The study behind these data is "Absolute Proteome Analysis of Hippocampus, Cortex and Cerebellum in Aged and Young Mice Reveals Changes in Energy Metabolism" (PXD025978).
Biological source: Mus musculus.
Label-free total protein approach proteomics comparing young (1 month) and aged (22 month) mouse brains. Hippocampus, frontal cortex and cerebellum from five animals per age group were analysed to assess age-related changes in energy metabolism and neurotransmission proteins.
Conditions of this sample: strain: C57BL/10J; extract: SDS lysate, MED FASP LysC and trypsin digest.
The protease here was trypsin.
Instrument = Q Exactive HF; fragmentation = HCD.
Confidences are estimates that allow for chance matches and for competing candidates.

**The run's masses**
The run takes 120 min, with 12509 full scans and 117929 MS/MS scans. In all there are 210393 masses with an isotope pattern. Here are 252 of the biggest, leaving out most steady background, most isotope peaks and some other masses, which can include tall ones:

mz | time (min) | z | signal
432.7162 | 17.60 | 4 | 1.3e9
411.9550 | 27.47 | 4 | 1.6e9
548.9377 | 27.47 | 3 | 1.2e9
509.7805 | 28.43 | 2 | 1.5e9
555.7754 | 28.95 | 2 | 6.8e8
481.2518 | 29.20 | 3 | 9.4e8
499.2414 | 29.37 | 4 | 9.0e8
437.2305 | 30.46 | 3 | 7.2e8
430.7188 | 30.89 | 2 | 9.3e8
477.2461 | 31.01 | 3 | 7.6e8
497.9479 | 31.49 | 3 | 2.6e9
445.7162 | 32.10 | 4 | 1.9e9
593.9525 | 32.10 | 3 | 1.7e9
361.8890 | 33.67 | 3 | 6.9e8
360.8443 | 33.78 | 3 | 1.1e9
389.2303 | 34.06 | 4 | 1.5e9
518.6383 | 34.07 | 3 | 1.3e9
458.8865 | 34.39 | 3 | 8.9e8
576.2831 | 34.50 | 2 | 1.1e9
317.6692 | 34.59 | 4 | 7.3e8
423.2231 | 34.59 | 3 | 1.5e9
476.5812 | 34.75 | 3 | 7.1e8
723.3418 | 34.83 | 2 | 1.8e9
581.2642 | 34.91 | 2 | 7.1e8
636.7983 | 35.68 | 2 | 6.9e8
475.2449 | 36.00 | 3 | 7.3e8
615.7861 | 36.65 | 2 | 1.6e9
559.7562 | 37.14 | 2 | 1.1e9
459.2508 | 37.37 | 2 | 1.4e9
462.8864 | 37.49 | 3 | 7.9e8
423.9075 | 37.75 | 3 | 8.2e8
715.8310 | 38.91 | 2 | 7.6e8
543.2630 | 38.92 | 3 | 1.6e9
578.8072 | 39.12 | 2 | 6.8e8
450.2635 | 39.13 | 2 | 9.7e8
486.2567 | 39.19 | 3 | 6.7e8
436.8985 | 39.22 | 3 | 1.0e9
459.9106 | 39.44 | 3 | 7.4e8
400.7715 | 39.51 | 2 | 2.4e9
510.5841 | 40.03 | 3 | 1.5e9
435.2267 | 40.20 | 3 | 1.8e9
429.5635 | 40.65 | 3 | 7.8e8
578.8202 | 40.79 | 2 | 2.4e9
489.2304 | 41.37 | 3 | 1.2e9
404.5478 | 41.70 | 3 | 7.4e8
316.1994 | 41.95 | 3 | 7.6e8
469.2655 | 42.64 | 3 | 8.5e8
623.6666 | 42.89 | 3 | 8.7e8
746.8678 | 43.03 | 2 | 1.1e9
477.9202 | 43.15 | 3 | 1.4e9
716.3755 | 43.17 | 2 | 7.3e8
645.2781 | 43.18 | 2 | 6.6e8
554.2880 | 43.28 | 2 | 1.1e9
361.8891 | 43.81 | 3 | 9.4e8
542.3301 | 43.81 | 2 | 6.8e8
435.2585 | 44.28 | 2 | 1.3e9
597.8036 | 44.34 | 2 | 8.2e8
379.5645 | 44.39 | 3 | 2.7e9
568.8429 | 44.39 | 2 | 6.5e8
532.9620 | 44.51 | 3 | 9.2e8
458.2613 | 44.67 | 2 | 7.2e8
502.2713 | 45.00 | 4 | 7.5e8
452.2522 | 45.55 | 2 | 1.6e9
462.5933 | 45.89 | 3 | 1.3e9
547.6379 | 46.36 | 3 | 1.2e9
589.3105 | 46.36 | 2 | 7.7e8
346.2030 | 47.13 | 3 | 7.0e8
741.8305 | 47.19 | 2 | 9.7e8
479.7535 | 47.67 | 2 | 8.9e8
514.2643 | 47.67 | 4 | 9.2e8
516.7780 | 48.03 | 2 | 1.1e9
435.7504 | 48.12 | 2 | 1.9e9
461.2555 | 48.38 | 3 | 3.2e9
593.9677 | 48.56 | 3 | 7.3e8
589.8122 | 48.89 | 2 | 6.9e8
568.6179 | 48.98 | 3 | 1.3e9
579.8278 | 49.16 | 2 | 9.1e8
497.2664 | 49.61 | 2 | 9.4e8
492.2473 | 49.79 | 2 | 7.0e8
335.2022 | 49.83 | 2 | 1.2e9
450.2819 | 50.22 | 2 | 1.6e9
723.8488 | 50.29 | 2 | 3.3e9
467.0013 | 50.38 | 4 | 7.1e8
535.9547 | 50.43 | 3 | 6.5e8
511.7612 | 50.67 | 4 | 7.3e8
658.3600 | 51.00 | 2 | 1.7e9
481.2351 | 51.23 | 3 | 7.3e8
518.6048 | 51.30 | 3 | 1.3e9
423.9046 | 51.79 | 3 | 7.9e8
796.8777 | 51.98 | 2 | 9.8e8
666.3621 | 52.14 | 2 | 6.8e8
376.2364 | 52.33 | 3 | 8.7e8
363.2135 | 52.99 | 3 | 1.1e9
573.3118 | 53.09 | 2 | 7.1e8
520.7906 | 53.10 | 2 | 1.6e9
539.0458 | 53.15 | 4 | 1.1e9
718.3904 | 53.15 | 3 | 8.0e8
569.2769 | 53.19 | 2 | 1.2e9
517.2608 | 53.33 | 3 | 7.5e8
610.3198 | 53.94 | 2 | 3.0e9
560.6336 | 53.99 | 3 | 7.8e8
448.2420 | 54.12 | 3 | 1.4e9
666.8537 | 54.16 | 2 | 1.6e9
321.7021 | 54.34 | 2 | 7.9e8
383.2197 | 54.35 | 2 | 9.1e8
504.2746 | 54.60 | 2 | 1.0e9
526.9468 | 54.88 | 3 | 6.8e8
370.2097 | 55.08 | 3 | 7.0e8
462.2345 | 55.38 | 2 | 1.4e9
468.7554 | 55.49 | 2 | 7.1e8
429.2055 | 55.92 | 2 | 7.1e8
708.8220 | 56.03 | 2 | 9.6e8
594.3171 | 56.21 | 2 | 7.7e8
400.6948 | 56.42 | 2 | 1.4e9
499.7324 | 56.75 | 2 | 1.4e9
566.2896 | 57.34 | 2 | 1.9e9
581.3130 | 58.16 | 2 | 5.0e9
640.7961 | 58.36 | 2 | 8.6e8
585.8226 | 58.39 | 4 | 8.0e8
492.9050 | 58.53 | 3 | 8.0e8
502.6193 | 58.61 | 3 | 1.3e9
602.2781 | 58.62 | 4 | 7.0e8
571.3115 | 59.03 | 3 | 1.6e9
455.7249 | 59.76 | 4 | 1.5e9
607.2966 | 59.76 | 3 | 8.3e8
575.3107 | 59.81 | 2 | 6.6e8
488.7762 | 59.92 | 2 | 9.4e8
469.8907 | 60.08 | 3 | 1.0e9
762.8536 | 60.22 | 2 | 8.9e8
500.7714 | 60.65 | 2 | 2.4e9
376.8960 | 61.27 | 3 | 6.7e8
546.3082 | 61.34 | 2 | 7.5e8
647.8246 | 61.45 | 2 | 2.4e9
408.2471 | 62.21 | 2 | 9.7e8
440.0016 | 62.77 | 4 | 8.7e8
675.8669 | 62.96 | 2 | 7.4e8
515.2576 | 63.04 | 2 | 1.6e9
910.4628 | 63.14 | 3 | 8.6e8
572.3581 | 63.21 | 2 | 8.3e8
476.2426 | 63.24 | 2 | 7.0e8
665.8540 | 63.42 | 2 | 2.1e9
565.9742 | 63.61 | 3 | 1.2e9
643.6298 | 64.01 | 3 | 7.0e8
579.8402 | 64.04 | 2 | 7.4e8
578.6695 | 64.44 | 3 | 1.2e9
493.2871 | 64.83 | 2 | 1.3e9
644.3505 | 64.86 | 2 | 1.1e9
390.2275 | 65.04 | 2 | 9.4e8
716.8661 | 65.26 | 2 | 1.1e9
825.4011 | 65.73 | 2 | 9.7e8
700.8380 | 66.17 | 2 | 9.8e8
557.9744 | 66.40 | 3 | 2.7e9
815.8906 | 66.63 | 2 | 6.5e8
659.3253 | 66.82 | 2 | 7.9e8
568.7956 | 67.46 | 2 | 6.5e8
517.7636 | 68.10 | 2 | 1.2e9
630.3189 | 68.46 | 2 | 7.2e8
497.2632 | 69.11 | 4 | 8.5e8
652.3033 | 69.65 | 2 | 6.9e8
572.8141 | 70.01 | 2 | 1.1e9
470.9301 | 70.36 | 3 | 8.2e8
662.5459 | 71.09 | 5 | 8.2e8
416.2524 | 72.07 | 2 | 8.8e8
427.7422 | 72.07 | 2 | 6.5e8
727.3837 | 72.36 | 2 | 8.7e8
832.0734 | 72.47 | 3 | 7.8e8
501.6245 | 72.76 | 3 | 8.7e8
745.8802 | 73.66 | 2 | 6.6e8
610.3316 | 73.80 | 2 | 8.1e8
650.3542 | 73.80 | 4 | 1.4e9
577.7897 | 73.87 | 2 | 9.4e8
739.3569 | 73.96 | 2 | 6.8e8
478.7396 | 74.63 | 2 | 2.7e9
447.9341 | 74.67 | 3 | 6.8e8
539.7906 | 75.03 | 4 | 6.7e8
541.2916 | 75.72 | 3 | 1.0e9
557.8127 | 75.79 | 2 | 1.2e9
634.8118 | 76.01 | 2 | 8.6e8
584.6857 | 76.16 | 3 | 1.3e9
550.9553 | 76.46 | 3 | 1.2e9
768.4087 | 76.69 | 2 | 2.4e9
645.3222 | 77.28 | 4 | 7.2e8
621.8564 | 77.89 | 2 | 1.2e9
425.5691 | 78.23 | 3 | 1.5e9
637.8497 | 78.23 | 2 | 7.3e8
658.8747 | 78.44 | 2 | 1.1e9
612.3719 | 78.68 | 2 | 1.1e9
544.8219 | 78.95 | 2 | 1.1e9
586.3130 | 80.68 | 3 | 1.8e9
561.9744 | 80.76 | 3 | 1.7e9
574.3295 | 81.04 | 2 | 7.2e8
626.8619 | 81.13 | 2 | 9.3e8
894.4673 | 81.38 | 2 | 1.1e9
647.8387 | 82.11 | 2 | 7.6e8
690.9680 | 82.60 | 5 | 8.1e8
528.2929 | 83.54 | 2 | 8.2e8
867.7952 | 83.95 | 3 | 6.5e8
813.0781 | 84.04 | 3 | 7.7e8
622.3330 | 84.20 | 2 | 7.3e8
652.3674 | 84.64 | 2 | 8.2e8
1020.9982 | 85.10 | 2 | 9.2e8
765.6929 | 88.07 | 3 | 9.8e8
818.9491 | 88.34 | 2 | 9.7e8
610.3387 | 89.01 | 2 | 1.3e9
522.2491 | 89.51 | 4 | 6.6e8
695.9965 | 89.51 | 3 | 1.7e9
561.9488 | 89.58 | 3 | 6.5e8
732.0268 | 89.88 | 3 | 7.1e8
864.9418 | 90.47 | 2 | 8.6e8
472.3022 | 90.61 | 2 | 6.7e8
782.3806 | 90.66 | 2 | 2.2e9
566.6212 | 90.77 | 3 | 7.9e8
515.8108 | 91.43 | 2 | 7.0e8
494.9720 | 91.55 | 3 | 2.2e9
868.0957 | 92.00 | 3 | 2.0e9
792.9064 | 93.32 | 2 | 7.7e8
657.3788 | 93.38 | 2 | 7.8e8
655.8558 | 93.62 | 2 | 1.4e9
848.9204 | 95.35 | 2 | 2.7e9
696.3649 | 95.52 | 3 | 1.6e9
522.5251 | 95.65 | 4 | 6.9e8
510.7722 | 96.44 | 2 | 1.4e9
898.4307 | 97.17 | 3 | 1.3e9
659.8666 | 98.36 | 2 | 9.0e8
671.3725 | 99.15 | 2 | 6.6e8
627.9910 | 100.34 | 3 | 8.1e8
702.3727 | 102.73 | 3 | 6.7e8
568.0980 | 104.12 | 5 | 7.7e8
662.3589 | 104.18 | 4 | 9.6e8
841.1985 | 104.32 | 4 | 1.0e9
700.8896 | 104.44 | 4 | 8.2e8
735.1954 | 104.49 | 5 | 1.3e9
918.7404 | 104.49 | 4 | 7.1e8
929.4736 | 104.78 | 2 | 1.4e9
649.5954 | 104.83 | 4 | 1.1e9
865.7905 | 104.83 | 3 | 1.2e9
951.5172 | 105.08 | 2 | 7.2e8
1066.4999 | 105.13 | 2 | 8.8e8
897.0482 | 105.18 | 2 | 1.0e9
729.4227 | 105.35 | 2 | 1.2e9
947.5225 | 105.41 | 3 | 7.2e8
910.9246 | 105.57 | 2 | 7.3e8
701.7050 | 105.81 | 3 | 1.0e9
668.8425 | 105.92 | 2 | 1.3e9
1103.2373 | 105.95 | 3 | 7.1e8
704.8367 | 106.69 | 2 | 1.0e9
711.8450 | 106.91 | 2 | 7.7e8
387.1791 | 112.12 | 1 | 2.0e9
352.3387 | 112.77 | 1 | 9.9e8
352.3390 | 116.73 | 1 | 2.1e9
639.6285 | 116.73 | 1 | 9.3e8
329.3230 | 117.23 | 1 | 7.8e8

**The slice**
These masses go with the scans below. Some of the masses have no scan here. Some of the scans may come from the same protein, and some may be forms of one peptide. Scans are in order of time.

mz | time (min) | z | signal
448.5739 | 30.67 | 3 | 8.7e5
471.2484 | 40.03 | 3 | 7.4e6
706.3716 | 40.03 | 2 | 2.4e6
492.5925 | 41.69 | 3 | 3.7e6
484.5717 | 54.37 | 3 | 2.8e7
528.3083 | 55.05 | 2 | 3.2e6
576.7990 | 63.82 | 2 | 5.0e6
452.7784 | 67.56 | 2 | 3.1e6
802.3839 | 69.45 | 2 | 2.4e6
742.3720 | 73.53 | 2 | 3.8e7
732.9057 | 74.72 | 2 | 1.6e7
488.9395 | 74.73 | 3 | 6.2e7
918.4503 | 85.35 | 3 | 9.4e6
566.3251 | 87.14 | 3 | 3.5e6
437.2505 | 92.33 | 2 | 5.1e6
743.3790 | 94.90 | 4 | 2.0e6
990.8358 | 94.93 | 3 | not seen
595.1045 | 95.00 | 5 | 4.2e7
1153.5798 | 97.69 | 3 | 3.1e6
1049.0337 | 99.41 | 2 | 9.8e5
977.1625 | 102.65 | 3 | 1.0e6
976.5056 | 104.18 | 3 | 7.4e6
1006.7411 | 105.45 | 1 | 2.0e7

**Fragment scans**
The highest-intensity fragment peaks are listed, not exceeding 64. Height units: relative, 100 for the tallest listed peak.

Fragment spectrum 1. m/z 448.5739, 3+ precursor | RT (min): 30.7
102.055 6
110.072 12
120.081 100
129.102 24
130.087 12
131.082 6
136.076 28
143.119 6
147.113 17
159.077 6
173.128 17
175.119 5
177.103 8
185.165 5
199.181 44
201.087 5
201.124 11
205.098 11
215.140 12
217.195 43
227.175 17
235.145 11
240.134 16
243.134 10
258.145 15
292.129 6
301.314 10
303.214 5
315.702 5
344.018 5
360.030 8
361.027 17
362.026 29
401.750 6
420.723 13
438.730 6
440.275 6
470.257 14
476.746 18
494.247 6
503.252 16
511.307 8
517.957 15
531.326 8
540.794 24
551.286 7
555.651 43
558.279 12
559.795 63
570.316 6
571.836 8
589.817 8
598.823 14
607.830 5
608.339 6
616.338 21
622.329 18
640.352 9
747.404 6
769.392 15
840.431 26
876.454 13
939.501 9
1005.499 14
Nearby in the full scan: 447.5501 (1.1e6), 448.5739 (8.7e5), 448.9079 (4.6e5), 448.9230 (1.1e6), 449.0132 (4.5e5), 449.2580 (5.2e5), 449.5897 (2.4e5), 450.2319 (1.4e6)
Candidate sequences:
* FGSLVAEEAHRK	confident
Annotation: 102.06 = imm(E), 110.07 = imm(H), 120.08 = imm(F), 129.10 = y1-H2O, 130.09 = y1-NH3, 147.11 = y1, 177.10 = a2, 205.10 = b2, 240.13 = int GSL-H2O, 258.15 = int GSL, 292.13 = b3, 303.21 = y2, 420.72 = y7++, 440.28 = y3, 470.26 = y8++, 494.25 = int EAHR, 511.31 = y4, 570.32 = y10++, 589.82 = y11-H2O++, 598.82 = y11++, 640.35 = y5, 769.39 = y6, 840.43 = y7, 939.50 = y8

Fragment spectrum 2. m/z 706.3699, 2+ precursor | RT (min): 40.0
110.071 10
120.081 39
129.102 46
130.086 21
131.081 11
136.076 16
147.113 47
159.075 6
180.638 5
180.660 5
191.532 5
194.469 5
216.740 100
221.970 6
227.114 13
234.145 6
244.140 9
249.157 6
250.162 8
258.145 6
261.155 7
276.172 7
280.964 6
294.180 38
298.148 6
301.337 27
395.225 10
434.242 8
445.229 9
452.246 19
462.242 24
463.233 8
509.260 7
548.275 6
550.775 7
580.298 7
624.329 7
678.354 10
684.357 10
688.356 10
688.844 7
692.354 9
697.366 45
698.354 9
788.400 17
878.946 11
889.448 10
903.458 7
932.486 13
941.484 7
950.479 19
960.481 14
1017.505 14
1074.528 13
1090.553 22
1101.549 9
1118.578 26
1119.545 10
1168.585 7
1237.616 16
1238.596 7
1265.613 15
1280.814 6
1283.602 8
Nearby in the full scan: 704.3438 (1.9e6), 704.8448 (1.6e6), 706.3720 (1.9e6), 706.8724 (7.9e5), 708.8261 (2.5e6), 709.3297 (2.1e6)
Candidate sequences:
* SRAFPTQTAGTFK	confident
Annotation: 120.08 = imm(F), 129.10 = y1-H2O, 130.09 = y1-NH3, 131.08 = int GT-CO, 147.11 = y1, 159.08 = int GT, 227.11 = b2-NH3, 244.14 = b2, 276.17 = y2-H2O, 294.18 = y2, 298.15 = b3-NH3, 395.23 = y3, 434.24 = y4-H2O, 445.23 = b8++, 452.25 = y4, 462.24 = b4, 509.26 = b10++, 550.78 = b11-H2O++, 624.33 = y6, 697.37 = parent-H2O++, 788.40 = b7, 889.45 = b8, 932.49 = y9-H2O, 950.48 = y9, 960.48 = b9, 1017.51 = b10, 1090.55 = a11, 1101.55 = b11-NH3, 1118.58 = b11, 1168.59 = y11, 1265.61 = b12

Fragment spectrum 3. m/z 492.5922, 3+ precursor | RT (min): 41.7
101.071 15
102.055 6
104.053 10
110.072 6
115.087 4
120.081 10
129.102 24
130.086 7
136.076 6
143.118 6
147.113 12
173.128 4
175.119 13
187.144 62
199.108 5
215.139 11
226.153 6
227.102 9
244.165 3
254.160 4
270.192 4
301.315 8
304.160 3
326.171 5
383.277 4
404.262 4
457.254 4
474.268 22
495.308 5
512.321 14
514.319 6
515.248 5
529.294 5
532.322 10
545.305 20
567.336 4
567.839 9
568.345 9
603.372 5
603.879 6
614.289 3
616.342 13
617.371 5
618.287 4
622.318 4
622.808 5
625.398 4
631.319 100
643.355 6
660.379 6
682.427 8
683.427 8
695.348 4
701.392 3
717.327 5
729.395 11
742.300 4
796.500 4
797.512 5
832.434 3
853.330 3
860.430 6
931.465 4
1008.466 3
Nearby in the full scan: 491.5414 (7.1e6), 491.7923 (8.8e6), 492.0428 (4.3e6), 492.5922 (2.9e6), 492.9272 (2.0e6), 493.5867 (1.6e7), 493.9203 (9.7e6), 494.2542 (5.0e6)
Candidate sequences:
* TLPRSSSMAAGLER	confident
Annotation: 102.06 = imm(E), 104.05 = imm(M), 175.12 = y1, 187.14 = a2, 215.14 = b2, 254.16 = int PR, 304.16 = y2, 474.27 = y4, 545.31 = y5, 616.34 = y6, 622.32 = y12-H2O++, 622.81 = y12-NH3++, 631.32 = y12++, 701.39 = a7, 729.40 = b7, 832.43 = a8, 860.43 = b8, 931.47 = b9
Likely co-fragmented peptide: RLLELGPKPEVAQQTRK, 4+, precursor 491.54. Ions: 147.11 = y1, 270.19 = b2, 383.28 = b3, 404.26 = y3, 512.32 = b4, 532.32 = y4, 660.38 = y5, 682.43 = b6

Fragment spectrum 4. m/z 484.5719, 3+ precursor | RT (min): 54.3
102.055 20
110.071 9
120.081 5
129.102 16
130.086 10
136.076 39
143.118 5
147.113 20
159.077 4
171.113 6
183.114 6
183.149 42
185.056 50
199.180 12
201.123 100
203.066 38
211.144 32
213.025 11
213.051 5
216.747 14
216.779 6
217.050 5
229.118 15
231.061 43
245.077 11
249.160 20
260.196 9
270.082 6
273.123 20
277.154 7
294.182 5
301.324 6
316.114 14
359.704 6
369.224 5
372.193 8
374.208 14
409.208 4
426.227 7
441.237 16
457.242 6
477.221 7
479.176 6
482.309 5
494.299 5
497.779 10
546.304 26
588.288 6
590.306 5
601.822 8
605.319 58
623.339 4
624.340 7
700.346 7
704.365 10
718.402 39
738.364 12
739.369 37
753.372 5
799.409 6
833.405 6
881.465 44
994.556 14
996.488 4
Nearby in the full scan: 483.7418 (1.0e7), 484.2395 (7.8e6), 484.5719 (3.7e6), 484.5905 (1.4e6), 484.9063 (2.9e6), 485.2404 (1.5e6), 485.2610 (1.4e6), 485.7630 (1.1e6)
Candidate sequences:
* DDEPLYIGNRMK isolated at M+1	probable
Annotation: 102.06 = imm(E), 129.10 = y1-H2O, 130.09 = y1-NH3, 136.08 = imm(Y), 147.11 = y1, 203.07 = a2, 213.05 = b2-H2O, 231.06 = b2, 359.70 = y6++, 374.21 = int PLY, 441.24 = y7++, 497.78 = y8++, 546.30 = y9++, 588.29 = y5-NH3, 601.82 = y10-H2O++, 605.32 = y5, 718.40 = y6, 881.47 = y7, 994.56 = y8

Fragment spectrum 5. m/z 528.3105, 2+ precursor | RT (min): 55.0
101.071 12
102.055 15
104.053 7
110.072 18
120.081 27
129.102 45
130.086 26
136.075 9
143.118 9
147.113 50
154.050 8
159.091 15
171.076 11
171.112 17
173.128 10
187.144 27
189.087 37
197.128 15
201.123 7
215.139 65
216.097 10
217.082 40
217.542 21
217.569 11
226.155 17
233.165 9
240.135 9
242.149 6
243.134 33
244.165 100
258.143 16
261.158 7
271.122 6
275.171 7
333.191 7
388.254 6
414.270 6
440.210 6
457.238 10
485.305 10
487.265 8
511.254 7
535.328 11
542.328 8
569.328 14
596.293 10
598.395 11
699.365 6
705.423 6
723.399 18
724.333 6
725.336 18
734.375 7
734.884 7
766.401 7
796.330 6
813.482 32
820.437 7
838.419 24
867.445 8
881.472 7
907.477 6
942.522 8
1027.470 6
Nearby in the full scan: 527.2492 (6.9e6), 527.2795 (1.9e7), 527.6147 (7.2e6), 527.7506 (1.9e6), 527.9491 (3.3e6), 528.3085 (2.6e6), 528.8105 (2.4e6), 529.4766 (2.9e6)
Candidate sequences:
* LESQLAGIPK	confident
Annotation: 101.07 = imm(Q), 102.06 = imm(E), 129.10 = y1-H2O, 130.09 = y1-NH3, 147.11 = y1, 215.14 = a2, 226.16 = y2-H2O, 242.15 = int LAG, 243.13 = b2, 244.17 = y2, 414.27 = y4, 440.21 = b4-H2O, 485.31 = y5, 598.40 = y6, 699.37 = b7, 813.48 = y8, 942.52 = y9

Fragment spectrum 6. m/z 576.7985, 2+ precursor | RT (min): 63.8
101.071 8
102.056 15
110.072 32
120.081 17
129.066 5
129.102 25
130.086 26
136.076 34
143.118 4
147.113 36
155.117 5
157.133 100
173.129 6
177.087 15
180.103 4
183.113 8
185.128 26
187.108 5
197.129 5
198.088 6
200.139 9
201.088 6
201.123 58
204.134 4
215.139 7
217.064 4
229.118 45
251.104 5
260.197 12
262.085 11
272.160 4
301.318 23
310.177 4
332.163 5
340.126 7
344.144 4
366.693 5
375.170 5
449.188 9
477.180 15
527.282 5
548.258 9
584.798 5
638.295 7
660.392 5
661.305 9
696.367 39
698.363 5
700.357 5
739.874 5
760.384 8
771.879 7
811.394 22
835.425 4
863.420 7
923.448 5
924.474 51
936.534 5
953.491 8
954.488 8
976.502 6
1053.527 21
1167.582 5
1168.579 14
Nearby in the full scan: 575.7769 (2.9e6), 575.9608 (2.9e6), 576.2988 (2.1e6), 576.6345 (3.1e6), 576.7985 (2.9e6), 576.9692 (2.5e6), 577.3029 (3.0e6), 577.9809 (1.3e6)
Candidate sequences:
* VELDSRYLSA	confident
Annotation: 102.06 = imm(E), 136.08 = imm(Y), 177.09 = y2, 201.12 = a2, 229.12 = b2, 272.16 = y3-H2O, 696.37 = y6, 700.36 = b6, 811.39 = y7, 835.43 = a7, 863.42 = b7, 924.47 = y8, 976.50 = b8, 1053.53 = y9

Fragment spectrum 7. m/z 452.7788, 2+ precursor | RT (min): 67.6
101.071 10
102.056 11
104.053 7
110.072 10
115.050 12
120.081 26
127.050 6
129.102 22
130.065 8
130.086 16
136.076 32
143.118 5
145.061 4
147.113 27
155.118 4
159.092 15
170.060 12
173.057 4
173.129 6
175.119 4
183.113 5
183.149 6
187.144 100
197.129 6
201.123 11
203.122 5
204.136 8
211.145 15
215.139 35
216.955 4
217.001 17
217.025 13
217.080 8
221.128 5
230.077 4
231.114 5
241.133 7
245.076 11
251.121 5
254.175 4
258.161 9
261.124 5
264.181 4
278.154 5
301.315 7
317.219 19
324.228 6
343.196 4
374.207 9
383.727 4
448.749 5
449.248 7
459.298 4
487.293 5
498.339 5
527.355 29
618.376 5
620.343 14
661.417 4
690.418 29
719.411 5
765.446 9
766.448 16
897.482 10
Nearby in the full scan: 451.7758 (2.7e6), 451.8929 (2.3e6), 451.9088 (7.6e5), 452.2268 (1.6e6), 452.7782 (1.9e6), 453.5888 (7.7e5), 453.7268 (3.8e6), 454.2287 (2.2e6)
Candidate sequences:
* TLYPIIGK	confident
Annotation: 129.10 = y1-H2O, 130.09 = y1-NH3, 136.08 = imm(Y), 147.11 = y1, 183.15 = int PI-CO, 187.14 = a2, 197.13 = b2-H2O, 204.14 = y2, 211.15 = int PI, 215.14 = b2, 261.12 = int YP, 264.18 = y5++, 317.22 = y3, 324.23 = int PII, 374.21 = int LYP, 487.29 = int LYPI, 527.36 = y5, 690.42 = y6

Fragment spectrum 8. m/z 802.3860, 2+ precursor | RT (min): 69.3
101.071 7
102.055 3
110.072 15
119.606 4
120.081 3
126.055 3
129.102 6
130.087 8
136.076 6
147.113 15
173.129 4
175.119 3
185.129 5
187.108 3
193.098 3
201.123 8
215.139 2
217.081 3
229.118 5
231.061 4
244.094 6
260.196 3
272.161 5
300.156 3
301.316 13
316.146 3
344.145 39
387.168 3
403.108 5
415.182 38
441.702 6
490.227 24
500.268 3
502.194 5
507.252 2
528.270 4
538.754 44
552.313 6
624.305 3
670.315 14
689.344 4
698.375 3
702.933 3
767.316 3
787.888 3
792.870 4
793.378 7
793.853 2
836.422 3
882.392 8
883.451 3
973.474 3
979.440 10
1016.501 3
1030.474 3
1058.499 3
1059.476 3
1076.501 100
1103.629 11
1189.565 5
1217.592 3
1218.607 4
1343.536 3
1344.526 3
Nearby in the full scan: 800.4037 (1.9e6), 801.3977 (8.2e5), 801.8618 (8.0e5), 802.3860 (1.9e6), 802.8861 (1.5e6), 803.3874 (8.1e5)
Candidate sequences:
* DDLALPPPDYGTSSR	confident
Annotation: 136.08 = imm(Y), 175.12 = y1, 185.13 = int LA, 201.12 = int DL-CO, 229.12 = int DL, 231.06 = b2, 300.16 = int DLA, 316.15 = a3, 344.15 = b3, 415.18 = b4, 441.70 = y8++, 490.23 = y9++, 500.27 = a5, 507.25 = y5, 528.27 = b5, 538.75 = y10++, 670.32 = y6, 793.38 = parent-H2O++, 882.39 = y8, 979.44 = y9, 1058.50 = y10-H2O, 1059.48 = y10-NH3, 1076.50 = y10

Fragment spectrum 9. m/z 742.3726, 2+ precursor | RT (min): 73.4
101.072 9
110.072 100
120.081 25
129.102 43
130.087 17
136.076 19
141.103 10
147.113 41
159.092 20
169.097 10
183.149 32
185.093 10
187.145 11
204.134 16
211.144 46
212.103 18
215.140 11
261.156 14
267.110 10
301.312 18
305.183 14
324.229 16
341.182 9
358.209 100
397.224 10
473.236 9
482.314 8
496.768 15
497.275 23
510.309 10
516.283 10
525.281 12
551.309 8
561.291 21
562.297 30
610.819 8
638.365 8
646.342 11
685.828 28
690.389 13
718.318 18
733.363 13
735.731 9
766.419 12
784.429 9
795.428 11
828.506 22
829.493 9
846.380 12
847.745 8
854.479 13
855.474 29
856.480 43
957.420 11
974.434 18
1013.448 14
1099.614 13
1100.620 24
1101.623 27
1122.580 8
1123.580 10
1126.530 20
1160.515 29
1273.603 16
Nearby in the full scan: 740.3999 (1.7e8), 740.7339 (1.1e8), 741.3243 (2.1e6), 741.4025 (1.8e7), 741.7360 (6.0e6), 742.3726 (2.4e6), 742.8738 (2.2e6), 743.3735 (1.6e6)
Candidate sequences:
* LPLWQQACADPNK	confident
Annotation: 101.07 = imm(Q), 129.10 = y1-H2O, 130.09 = y1-NH3, 147.11 = y1, 159.09 = imm(W), 183.15 = a2, 211.14 = b2, 212.10 = int PN, 261.16 = y2, 324.23 = b3, 341.18 = y3-NH3, 358.21 = y3, 397.22 = int PLW, 473.24 = y4, 482.31 = a4, 510.31 = b4, 525.28 = int PLWQ, 638.37 = b5, 685.83 = y12++, 718.32 = y7, 733.36 = parent-H2O++, 766.42 = b6, 846.38 = y8, 957.42 = y9-NH3, 974.43 = y9, 1126.53 = b10, 1160.52 = y10, 1273.60 = y11

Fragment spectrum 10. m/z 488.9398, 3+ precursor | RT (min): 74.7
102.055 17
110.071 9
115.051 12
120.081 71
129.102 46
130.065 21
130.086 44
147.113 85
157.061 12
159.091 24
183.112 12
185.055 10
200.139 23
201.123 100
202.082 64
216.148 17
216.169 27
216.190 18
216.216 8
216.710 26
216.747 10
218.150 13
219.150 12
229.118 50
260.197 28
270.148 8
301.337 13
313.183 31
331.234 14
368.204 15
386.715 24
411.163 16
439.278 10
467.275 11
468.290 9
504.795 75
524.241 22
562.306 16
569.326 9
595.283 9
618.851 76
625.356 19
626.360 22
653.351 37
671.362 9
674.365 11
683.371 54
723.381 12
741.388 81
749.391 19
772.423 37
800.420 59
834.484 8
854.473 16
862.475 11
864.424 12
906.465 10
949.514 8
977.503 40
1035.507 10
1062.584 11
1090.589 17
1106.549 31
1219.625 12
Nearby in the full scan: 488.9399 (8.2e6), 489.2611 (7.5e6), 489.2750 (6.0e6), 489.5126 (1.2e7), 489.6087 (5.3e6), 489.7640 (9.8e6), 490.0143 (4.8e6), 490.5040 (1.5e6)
Candidate sequences:
* VELDSRYLSAALK	confident
Annotation: 102.06 = imm(E), 129.10 = y1-H2O, 130.09 = y1-NH3, 147.11 = y1, 201.12 = a2, 229.12 = b2, 260.20 = y2, 331.23 = y3, 504.80 = y9++, 562.31 = y10++, 618.85 = y11++, 674.37 = y12-H2O++, 683.37 = y12++
Likely co-fragmented peptide: GGPRVWFVSNIDGTHIAK, 4+, precursor 489.26. Ions: 115.05 = b2, 218.15 = y2, 368.20 = b4, 467.28 = b5, 468.29 = y4, 626.36 = y6, 653.35 = b6, 741.39 = y7, 800.42 = b7, 854.47 = y8

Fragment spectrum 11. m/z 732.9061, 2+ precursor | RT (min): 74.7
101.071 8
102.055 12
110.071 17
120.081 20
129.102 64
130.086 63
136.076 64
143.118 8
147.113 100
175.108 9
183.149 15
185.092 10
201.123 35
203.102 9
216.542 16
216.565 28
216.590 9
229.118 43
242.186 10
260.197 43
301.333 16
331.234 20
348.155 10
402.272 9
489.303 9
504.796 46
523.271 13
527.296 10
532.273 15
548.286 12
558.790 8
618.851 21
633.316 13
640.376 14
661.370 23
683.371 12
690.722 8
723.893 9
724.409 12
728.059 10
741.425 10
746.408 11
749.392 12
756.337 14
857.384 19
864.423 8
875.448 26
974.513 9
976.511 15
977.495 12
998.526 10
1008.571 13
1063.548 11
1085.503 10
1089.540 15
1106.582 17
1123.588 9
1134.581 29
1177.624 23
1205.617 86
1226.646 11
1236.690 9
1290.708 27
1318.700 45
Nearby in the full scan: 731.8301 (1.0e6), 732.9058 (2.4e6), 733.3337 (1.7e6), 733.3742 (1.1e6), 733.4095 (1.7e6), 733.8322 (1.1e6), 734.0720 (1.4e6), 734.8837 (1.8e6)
The same neutral mass as scan 10, at another charge and at about the same time. Shared peaks include that scan's b2, y1, y2, y3, y9++, y11++ and y12++.
Candidate sequences:
* VELDSRYLSAALK	confident
Annotation: 102.06 = imm(E), 129.10 = y1-H2O, 130.09 = y1-NH3, 136.08 = imm(Y), 147.11 = y1, 201.12 = a2, 229.12 = b2, 242.19 = y2-H2O, 260.20 = y2, 331.23 = y3, 402.27 = y4, 489.30 = y5, 504.80 = y9++, 523.27 = b9-H2O++, 532.27 = b9++, 558.79 = b10-H2O++, 618.85 = y11++, 683.37 = y12++, 976.51 = b8, 1063.55 = b9, 1106.58 = y10-NH3, 1134.58 = b10, 1177.62 = a11, 1205.62 = b11, 1236.69 = y11, 1290.71 = a12, 1318.70 = b12
Likely co-fragmented peptide: VAGM[Oxidation]DVELTVEER, 2+, precursor 732.36. Ions: 633.32 = y5, 746.41 = y6, 875.45 = y7, 974.51 = y8, 1089.54 = y9

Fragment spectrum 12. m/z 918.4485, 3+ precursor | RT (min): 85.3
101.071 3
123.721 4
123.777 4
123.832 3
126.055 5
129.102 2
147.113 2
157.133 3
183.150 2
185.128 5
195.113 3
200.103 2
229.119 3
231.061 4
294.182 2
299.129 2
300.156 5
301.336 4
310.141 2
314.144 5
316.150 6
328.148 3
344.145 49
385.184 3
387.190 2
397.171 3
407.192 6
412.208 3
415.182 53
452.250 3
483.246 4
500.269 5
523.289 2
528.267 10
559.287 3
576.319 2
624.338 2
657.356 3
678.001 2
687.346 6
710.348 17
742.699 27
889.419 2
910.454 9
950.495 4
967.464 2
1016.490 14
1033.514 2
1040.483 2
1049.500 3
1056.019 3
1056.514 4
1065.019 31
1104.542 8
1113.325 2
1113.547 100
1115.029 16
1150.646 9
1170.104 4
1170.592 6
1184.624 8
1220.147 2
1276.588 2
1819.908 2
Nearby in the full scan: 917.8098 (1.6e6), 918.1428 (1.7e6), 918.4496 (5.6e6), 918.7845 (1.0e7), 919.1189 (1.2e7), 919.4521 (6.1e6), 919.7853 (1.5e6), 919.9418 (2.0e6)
Compared with scan 8, the neutral mass is about 1149.57 Da heavier. Shared peaks include scan 8's b2, b3, b4 and b5. Moved by the same mass, divided by the ion's charge: scan 8's y6 to 1819.91 (y17 here), y8++ to 1016.49 (y19++ here), y9++ to 1065.02 (y20++ here), y10++ to 1113.55 (y21++ here).
Candidate sequences:
* DDLALPPPDYGTSSRAFPTQTAGTFK	confident
Annotation: 101.07 = imm(Q), 129.10 = y1-H2O, 147.11 = y1, 157.13 = int LA-CO, 185.13 = int LA, 195.11 = int PP, 229.12 = int DL, 231.06 = b2, 294.18 = y2, 300.16 = int DLA, 310.14 = int PPD, 316.15 = a3, 344.15 = b3, 387.19 = a4, 397.17 = b4-H2O, 407.19 = int PPPD, 415.18 = b4, 452.25 = y4, 500.27 = a5, 523.29 = y5, 528.27 = b5, 624.34 = y6, 910.45 = y17++, 950.50 = y9, 1016.49 = y19++, 1056.02 = y20-H2O++, 1056.51 = b20-H2O++, 1065.02 = y20++, 1104.54 = y21-H2O++, 1113.55 = y21++, 1819.91 = y17

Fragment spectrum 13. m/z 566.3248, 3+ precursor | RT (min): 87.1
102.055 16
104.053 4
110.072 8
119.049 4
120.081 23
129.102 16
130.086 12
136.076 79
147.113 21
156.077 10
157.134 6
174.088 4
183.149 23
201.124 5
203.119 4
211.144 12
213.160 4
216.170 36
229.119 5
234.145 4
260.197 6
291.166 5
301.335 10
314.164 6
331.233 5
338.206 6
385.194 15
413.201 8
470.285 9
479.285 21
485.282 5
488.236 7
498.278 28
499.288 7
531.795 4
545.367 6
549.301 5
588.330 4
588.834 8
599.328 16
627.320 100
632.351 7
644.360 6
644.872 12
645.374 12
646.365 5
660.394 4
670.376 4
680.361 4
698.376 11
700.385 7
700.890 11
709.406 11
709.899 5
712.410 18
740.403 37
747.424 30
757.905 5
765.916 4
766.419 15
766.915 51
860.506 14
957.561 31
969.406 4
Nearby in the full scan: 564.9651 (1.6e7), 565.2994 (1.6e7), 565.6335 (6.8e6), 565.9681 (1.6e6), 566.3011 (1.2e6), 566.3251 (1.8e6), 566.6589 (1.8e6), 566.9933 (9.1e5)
Candidate sequences:
* RGGNLELPLSDTLAIK	confident
Annotation: 102.06 = imm(E), 129.10 = y1-H2O, 130.09 = y1-NH3, 147.11 = y1, 183.15 = int LP-CO, 201.12 = int LS, 211.14 = int LP, 260.20 = y2, 314.16 = b6++, 331.23 = y3, 385.19 = b4, 413.20 = int PLSD, 470.29 = a5, 479.29 = y9++, 498.28 = b5, 545.37 = y5, 599.33 = a6, 627.32 = b6, 660.39 = y6, 712.41 = a7, 740.40 = b7, 747.42 = y7, 860.51 = y8, 957.56 = y9

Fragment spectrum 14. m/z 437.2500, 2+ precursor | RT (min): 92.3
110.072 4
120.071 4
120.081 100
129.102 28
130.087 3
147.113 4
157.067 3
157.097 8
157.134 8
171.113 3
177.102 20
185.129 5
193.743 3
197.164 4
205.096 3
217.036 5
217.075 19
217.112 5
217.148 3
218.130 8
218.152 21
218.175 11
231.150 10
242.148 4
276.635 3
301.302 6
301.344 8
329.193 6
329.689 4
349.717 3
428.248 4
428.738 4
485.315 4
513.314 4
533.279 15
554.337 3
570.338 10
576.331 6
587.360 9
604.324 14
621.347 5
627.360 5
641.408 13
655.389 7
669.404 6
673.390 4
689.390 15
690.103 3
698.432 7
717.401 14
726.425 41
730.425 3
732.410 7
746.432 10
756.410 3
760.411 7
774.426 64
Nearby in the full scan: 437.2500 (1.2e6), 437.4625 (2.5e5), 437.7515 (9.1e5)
Candidate sequences: no reliable match

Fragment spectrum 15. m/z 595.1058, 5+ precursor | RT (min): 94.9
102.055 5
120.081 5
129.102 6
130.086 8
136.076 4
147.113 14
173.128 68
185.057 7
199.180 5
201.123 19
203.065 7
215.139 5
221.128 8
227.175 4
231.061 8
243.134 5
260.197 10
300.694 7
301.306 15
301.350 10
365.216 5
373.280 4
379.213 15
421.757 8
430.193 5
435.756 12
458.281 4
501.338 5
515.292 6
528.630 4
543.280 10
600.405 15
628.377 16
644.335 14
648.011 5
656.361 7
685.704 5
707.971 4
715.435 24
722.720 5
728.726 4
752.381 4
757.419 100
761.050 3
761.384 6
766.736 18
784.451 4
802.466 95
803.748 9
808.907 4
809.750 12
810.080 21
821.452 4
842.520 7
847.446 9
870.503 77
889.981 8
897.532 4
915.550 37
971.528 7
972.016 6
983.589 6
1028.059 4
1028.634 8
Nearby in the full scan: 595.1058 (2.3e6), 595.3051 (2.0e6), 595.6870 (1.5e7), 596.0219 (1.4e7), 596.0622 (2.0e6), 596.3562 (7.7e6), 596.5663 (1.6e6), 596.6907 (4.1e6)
Candidate sequences:
* SIDDLEDQLYHQLEQNRRLTNELK isolated at M+1	probable
Annotation: 102.06 = imm(E), 129.10 = y1-H2O, 130.09 = y1-NH3, 136.08 = imm(Y), 147.11 = y1, 173.13 = a2, 201.12 = b2, 260.20 = y2, 648.01 = y15+++, 685.70 = y16+++, 757.42 = y12++, 766.74 = y18+++, 809.75 = y19+++, 810.08 = y19+++ M+1, 821.45 = y13++, 847.45 = y20+++, 889.98 = y14++, 1028.06 = y16++

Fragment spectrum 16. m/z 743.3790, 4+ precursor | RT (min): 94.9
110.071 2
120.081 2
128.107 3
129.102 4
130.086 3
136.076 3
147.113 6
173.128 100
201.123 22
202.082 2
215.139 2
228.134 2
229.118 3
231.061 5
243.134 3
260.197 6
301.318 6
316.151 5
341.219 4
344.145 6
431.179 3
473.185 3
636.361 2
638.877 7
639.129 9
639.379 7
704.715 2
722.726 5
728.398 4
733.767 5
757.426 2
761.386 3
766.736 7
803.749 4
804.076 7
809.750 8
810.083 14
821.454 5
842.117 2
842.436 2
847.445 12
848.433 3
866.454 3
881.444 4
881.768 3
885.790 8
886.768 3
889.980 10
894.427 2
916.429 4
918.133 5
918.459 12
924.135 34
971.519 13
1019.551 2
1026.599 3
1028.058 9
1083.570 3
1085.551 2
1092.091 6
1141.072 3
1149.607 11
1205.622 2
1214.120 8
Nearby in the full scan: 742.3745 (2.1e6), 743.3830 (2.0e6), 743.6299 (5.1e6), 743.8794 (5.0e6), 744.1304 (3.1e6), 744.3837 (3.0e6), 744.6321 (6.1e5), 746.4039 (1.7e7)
Candidate sequences:
* SIDDLEDQLYHQLEQNRRLTNELK	confident
Annotation: 110.07 = imm(H), 129.10 = y1-H2O, 130.09 = y1-NH3, 136.08 = imm(Y), 147.11 = y1, 173.13 = a2, 201.12 = b2, 215.14 = int LT, 229.12 = int ID, 231.06 = int DD, 243.13 = int LE, 260.20 = y2, 316.15 = b3, 344.15 = int IDD, 431.18 = b4, 473.19 = int DDLE, 636.36 = y10++, 728.40 = y17+++, 757.43 = y12++, 766.74 = y18+++, 809.75 = y19+++, 810.08 = y19+++ M+1, 821.45 = y13++, 847.45 = y20+++, 885.79 = y21+++, 889.98 = y14++, 924.14 = y22+++, 971.52 = y15++, 1019.55 = y16-NH3++, 1028.06 = y16++, 1083.57 = y17-NH3++, 1092.09 = y17++, 1149.61 = y18++, 1214.12 = y19++

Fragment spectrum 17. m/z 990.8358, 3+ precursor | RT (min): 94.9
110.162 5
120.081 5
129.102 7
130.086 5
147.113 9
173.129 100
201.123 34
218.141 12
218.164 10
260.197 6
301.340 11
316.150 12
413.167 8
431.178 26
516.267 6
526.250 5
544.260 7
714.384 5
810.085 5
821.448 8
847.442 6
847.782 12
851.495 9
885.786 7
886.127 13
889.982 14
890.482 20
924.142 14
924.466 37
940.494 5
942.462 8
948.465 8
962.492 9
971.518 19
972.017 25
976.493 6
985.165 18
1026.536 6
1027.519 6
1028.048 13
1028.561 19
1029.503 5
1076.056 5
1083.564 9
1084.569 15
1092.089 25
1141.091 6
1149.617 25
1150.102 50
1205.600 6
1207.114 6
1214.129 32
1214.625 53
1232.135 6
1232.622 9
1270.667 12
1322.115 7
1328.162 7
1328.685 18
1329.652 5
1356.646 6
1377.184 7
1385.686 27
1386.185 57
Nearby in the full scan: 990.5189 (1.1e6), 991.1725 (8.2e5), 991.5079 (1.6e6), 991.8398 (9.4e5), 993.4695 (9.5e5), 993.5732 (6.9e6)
Same neutral mass as scan 16, at another charge and at about the same time. The peaks in common include that scan's y13++, y14++, y15++, y16++, y17++, y18++, y19++ and y21+++.
Candidate sequences:
* SIDDLEDQLYHQLEQNRRLTNELK	confident
Annotation: 129.10 = y1-H2O, 130.09 = y1-NH3, 147.11 = y1, 173.13 = a2, 201.12 = b2, 260.20 = y2, 316.15 = b3, 413.17 = b4-H2O, 431.18 = b4, 516.27 = a5, 526.25 = b5-H2O, 544.26 = b5, 821.45 = y13++, 885.79 = y21+++, 886.13 = y21+++ M+1, 889.98 = y14++, 890.48 = y14++ M+1, 971.52 = y15++, 972.02 = y15++ M+1, 985.17 = parent-NH3+++, 1028.05 = y16++, 1083.56 = y17-NH3++, 1092.09 = y17++, 1141.09 = y18-NH3++, 1149.62 = y18++, 1205.60 = y19-NH3++, 1214.13 = y19++, 1214.63 = y19++ M+1, 1270.67 = y20++, 1328.16 = y21++, 1377.18 = y22-NH3++, 1385.69 = y22++, 1386.19 = y22++ M+1

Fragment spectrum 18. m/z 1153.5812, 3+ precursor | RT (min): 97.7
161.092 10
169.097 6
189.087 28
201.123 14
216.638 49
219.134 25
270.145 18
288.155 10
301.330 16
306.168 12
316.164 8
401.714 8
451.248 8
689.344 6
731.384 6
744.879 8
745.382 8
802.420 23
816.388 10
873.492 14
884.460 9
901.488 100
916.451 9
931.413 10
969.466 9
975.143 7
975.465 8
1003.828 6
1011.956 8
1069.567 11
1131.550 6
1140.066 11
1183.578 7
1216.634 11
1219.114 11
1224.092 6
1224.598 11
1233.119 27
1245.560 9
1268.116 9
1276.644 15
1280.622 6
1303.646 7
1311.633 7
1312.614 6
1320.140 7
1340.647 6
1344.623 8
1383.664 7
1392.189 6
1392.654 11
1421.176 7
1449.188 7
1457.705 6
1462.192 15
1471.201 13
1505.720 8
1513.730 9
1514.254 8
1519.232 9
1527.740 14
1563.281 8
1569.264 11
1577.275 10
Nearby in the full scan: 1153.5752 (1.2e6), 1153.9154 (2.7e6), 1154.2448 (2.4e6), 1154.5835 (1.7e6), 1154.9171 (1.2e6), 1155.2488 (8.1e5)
Candidate sequences:
* QRPYSVAVPAFSQGLDDYGARSVSSGSGTLVSTV	confident
Annotation: 161.09 = int ST-CO, 169.10 = int PA, 189.09 = int ST, 201.12 = y2-H2O, 219.13 = y2, 288.16 = y3-H2O, 306.17 = y3, 316.16 = int PAF, 401.71 = b7++, 451.25 = b8++, 731.38 = b6, 744.88 = b14++, 745.38 = b14++ M+1, 802.42 = b7, 873.49 = a8, 884.46 = b8-NH3, 901.49 = b8, 916.45 = b17++, 1069.57 = b10, 1131.55 = b21-NH3++, 1140.07 = b21++, 1183.58 = b22++, 1216.63 = b11, 1224.09 = b23-H2O++, 1224.60 = b23-NH3++, 1233.12 = b23++, 1268.12 = b24-NH3++, 1276.64 = b24++, 1311.63 = b25-NH3++, 1320.14 = b25++, 1383.66 = b27-NH3++, 1392.19 = b27++, 1449.19 = y30-NH3++, 1457.71 = y30++, 1462.19 = b29-H2O++, 1471.20 = b29++, 1519.23 = b30-NH3++, 1527.74 = b30++, 1577.28 = b31++

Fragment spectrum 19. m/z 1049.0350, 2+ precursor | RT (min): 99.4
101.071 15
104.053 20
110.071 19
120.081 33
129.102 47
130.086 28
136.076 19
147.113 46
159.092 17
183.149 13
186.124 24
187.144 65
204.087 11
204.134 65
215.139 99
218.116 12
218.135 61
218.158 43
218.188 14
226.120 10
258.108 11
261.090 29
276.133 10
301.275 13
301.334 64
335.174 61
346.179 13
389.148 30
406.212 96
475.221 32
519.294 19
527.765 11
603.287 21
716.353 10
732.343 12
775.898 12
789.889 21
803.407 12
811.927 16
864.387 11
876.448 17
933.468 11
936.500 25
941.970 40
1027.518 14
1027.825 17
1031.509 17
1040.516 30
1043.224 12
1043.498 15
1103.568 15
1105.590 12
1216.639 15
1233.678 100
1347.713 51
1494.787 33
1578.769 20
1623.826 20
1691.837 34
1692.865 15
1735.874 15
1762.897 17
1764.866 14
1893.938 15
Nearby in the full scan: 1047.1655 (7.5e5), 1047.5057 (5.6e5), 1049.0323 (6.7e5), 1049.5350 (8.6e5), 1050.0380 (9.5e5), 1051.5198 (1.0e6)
Candidate sequences:
* TIMEQFNPSLRNFIAMGK	confident
Annotation: 101.07 = imm(Q), 104.05 = imm(M), 120.08 = imm(F), 129.10 = y1-H2O, 130.09 = y1-NH3, 147.11 = y1, 186.12 = y2-H2O, 187.14 = a2, 204.13 = y2, 215.14 = b2, 258.11 = int EQ, 261.09 = int ME, 276.13 = int QF, 335.17 = y3, 346.18 = b3, 389.15 = int MEQ, 406.21 = y4, 475.22 = b4, 519.29 = y5, 603.29 = b5, 716.35 = b12++, 732.34 = b6-H2O, 789.89 = b13++, 803.41 = y14-NH3++, 811.93 = y14++, 864.39 = b7, 876.45 = y15++, 936.50 = y8, 941.97 = y16++, 1040.52 = parent-NH3++, 1216.64 = y11-NH3, 1233.68 = y11, 1347.71 = y12, 1494.79 = y13, 1578.77 = b13, 1762.90 = b15, 1893.94 = b16

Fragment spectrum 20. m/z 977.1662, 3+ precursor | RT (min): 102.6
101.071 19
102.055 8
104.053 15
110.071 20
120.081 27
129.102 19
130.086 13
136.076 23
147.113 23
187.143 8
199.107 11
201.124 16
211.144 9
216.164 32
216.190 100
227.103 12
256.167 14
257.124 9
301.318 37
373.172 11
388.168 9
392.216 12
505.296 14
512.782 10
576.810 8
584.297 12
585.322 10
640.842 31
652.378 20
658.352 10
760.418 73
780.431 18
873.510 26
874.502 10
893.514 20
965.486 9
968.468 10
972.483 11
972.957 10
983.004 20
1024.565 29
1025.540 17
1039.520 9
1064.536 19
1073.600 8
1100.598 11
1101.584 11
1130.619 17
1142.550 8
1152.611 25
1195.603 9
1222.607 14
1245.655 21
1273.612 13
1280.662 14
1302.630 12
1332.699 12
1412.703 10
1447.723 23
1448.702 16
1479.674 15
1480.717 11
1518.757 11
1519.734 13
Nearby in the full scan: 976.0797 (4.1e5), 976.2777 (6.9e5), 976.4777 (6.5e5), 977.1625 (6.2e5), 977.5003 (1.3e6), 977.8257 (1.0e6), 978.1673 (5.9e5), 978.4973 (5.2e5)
Candidate sequences:
* IPDRAVQLMQQMANSN[Deamidated]GSILPSALSASK isolated at M+1	probable
Annotation: 101.07 = imm(Q), 104.05 = imm(M), 129.10 = y1-H2O, 130.09 = y1-NH3, 147.11 = y1, 211.14 = b2, 373.17 = int N[Deamidated]GSI, 392.22 = y4, 505.30 = y5, 512.78 = b9++, 576.81 = b10++, 640.84 = b11++, 652.38 = b6, 658.35 = y14-NH3++, 760.42 = y8, 780.43 = b7, 873.51 = y9, 893.51 = b8, 1024.57 = b9, 1073.60 = y11, 1130.62 = y12, 1152.61 = b10, 1245.66 = y13, 1280.66 = b11, 1332.70 = y14

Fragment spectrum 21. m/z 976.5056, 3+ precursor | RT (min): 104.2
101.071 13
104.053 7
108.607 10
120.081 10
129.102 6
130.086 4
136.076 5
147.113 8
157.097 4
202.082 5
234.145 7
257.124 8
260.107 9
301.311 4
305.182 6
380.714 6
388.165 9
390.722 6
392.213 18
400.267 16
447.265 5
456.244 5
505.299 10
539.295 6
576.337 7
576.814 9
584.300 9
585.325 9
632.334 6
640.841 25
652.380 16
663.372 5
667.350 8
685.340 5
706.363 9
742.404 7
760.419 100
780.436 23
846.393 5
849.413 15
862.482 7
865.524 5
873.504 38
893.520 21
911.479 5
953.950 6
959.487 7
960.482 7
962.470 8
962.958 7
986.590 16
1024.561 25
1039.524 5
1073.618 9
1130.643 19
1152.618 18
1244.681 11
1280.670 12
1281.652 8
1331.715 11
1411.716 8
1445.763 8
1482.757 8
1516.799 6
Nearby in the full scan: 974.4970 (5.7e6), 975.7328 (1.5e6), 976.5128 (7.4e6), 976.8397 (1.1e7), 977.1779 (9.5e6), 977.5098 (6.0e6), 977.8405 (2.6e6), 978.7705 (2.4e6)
Candidate sequences:
* IPDRAVQLMQQMANSNGSILPSALSASK	confident
Annotation: 101.07 = imm(Q), 104.05 = imm(M), 129.10 = y1-H2O, 130.09 = y1-NH3, 147.11 = y1, 202.08 = int NS, 234.15 = y2, 257.12 = int QQ, 260.11 = int MQ, 305.18 = y3, 380.71 = y8++, 388.17 = int MQQ, 390.72 = b7++, 392.21 = y4, 447.27 = b8++, 456.24 = int PSALS, 505.30 = y5, 539.30 = int PDRAV, 576.34 = y6, 576.81 = b10++, 632.33 = b11-NH3++, 640.84 = b11++, 652.38 = b6, 663.37 = y7, 667.35 = int PDRAVQ, 706.36 = b12++, 742.40 = y8-H2O, 760.42 = y8, 780.44 = b7, 865.52 = a8, 873.50 = y9, 893.52 = b8, 962.47 = b18-H2O++, 962.96 = b18-NH3++, 986.59 = y10, 1024.56 = b9, 1073.62 = y11, 1130.64 = y12, 1152.62 = b10, 1244.68 = y13, 1280.67 = b11, 1331.72 = y14, 1411.72 = b12, 1445.76 = y15, 1482.76 = b13, 1516.80 = y16

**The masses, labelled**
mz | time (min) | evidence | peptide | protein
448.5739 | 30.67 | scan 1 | FGSLVAEEAHRK | Abcd2
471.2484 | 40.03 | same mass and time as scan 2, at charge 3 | SRAFPTQTAGTFK | Baiap2
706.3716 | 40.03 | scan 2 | SRAFPTQTAGTFK | Baiap2
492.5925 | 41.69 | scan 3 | TLPRSSSMAAGLER | Baiap2
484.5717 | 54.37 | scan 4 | DDEPLYIGNRMK isolated at M+1 | Nfasc
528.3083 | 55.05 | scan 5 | LESQLAGIPK | Abcd2
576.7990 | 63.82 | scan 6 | VELDSRYLSA | Baiap2
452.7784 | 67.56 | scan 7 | TLYPIIGK | Abcd2
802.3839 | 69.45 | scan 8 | DDLALPPPDYGTSSR | Baiap2
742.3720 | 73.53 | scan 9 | LPLWQQACADPNK | Baiap2
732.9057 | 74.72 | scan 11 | VELDSRYLSAALK | Baiap2
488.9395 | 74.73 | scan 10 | VELDSRYLSAALK | Baiap2
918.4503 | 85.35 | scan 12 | DDLALPPPDYGTSSRAFPTQTAGTFK | Baiap2
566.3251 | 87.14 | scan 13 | RGGNLELPLSDTLAIK | Abcd2
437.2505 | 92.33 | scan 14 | unassigned | -
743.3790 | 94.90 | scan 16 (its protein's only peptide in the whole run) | SIDDLEDQLYHQLEQNRRLTNELK | Tpm1 (rests on one peptide)
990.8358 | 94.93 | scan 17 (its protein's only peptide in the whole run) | SIDDLEDQLYHQLEQNRRLTNELK | Tpm1 (rests on one peptide)
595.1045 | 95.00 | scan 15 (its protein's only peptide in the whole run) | SIDDLEDQLYHQLEQNRRLTNELK isolated at M+1 | Tpm1 (rests on one peptide)
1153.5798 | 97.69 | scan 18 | QRPYSVAVPAFSQGLDDYGARSVSSGSGTLVSTV | a variant or close relative of Baiap2
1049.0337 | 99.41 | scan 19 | TIMEQFNPSLRNFIAMGK | Baiap2
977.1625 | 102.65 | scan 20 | IPDRAVQLMQQMANSN[Deamidated]GSILPSALSASK isolated at M+1 | Baiap2
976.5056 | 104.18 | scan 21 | IPDRAVQLMQQMANSNGSILPSALSASK | Baiap2
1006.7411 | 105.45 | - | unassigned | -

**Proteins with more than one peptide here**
- Scans 1, 5, 7 and 13: 4 peptides of ATP-binding cassette sub-family D member 2 (Abcd2, Q61285). These scans cover residues 35-42, 278-289, 454-469 and 704-713 of its 741 residues.
- Scans 2, 3, 6, 8, 9, 10, 11, 12, 18, 19, 20 and 21: 10 peptides of BAR/IMD domain-containing adapter protein 2 (Baiap2, Q8BKX1) or of its close relatives.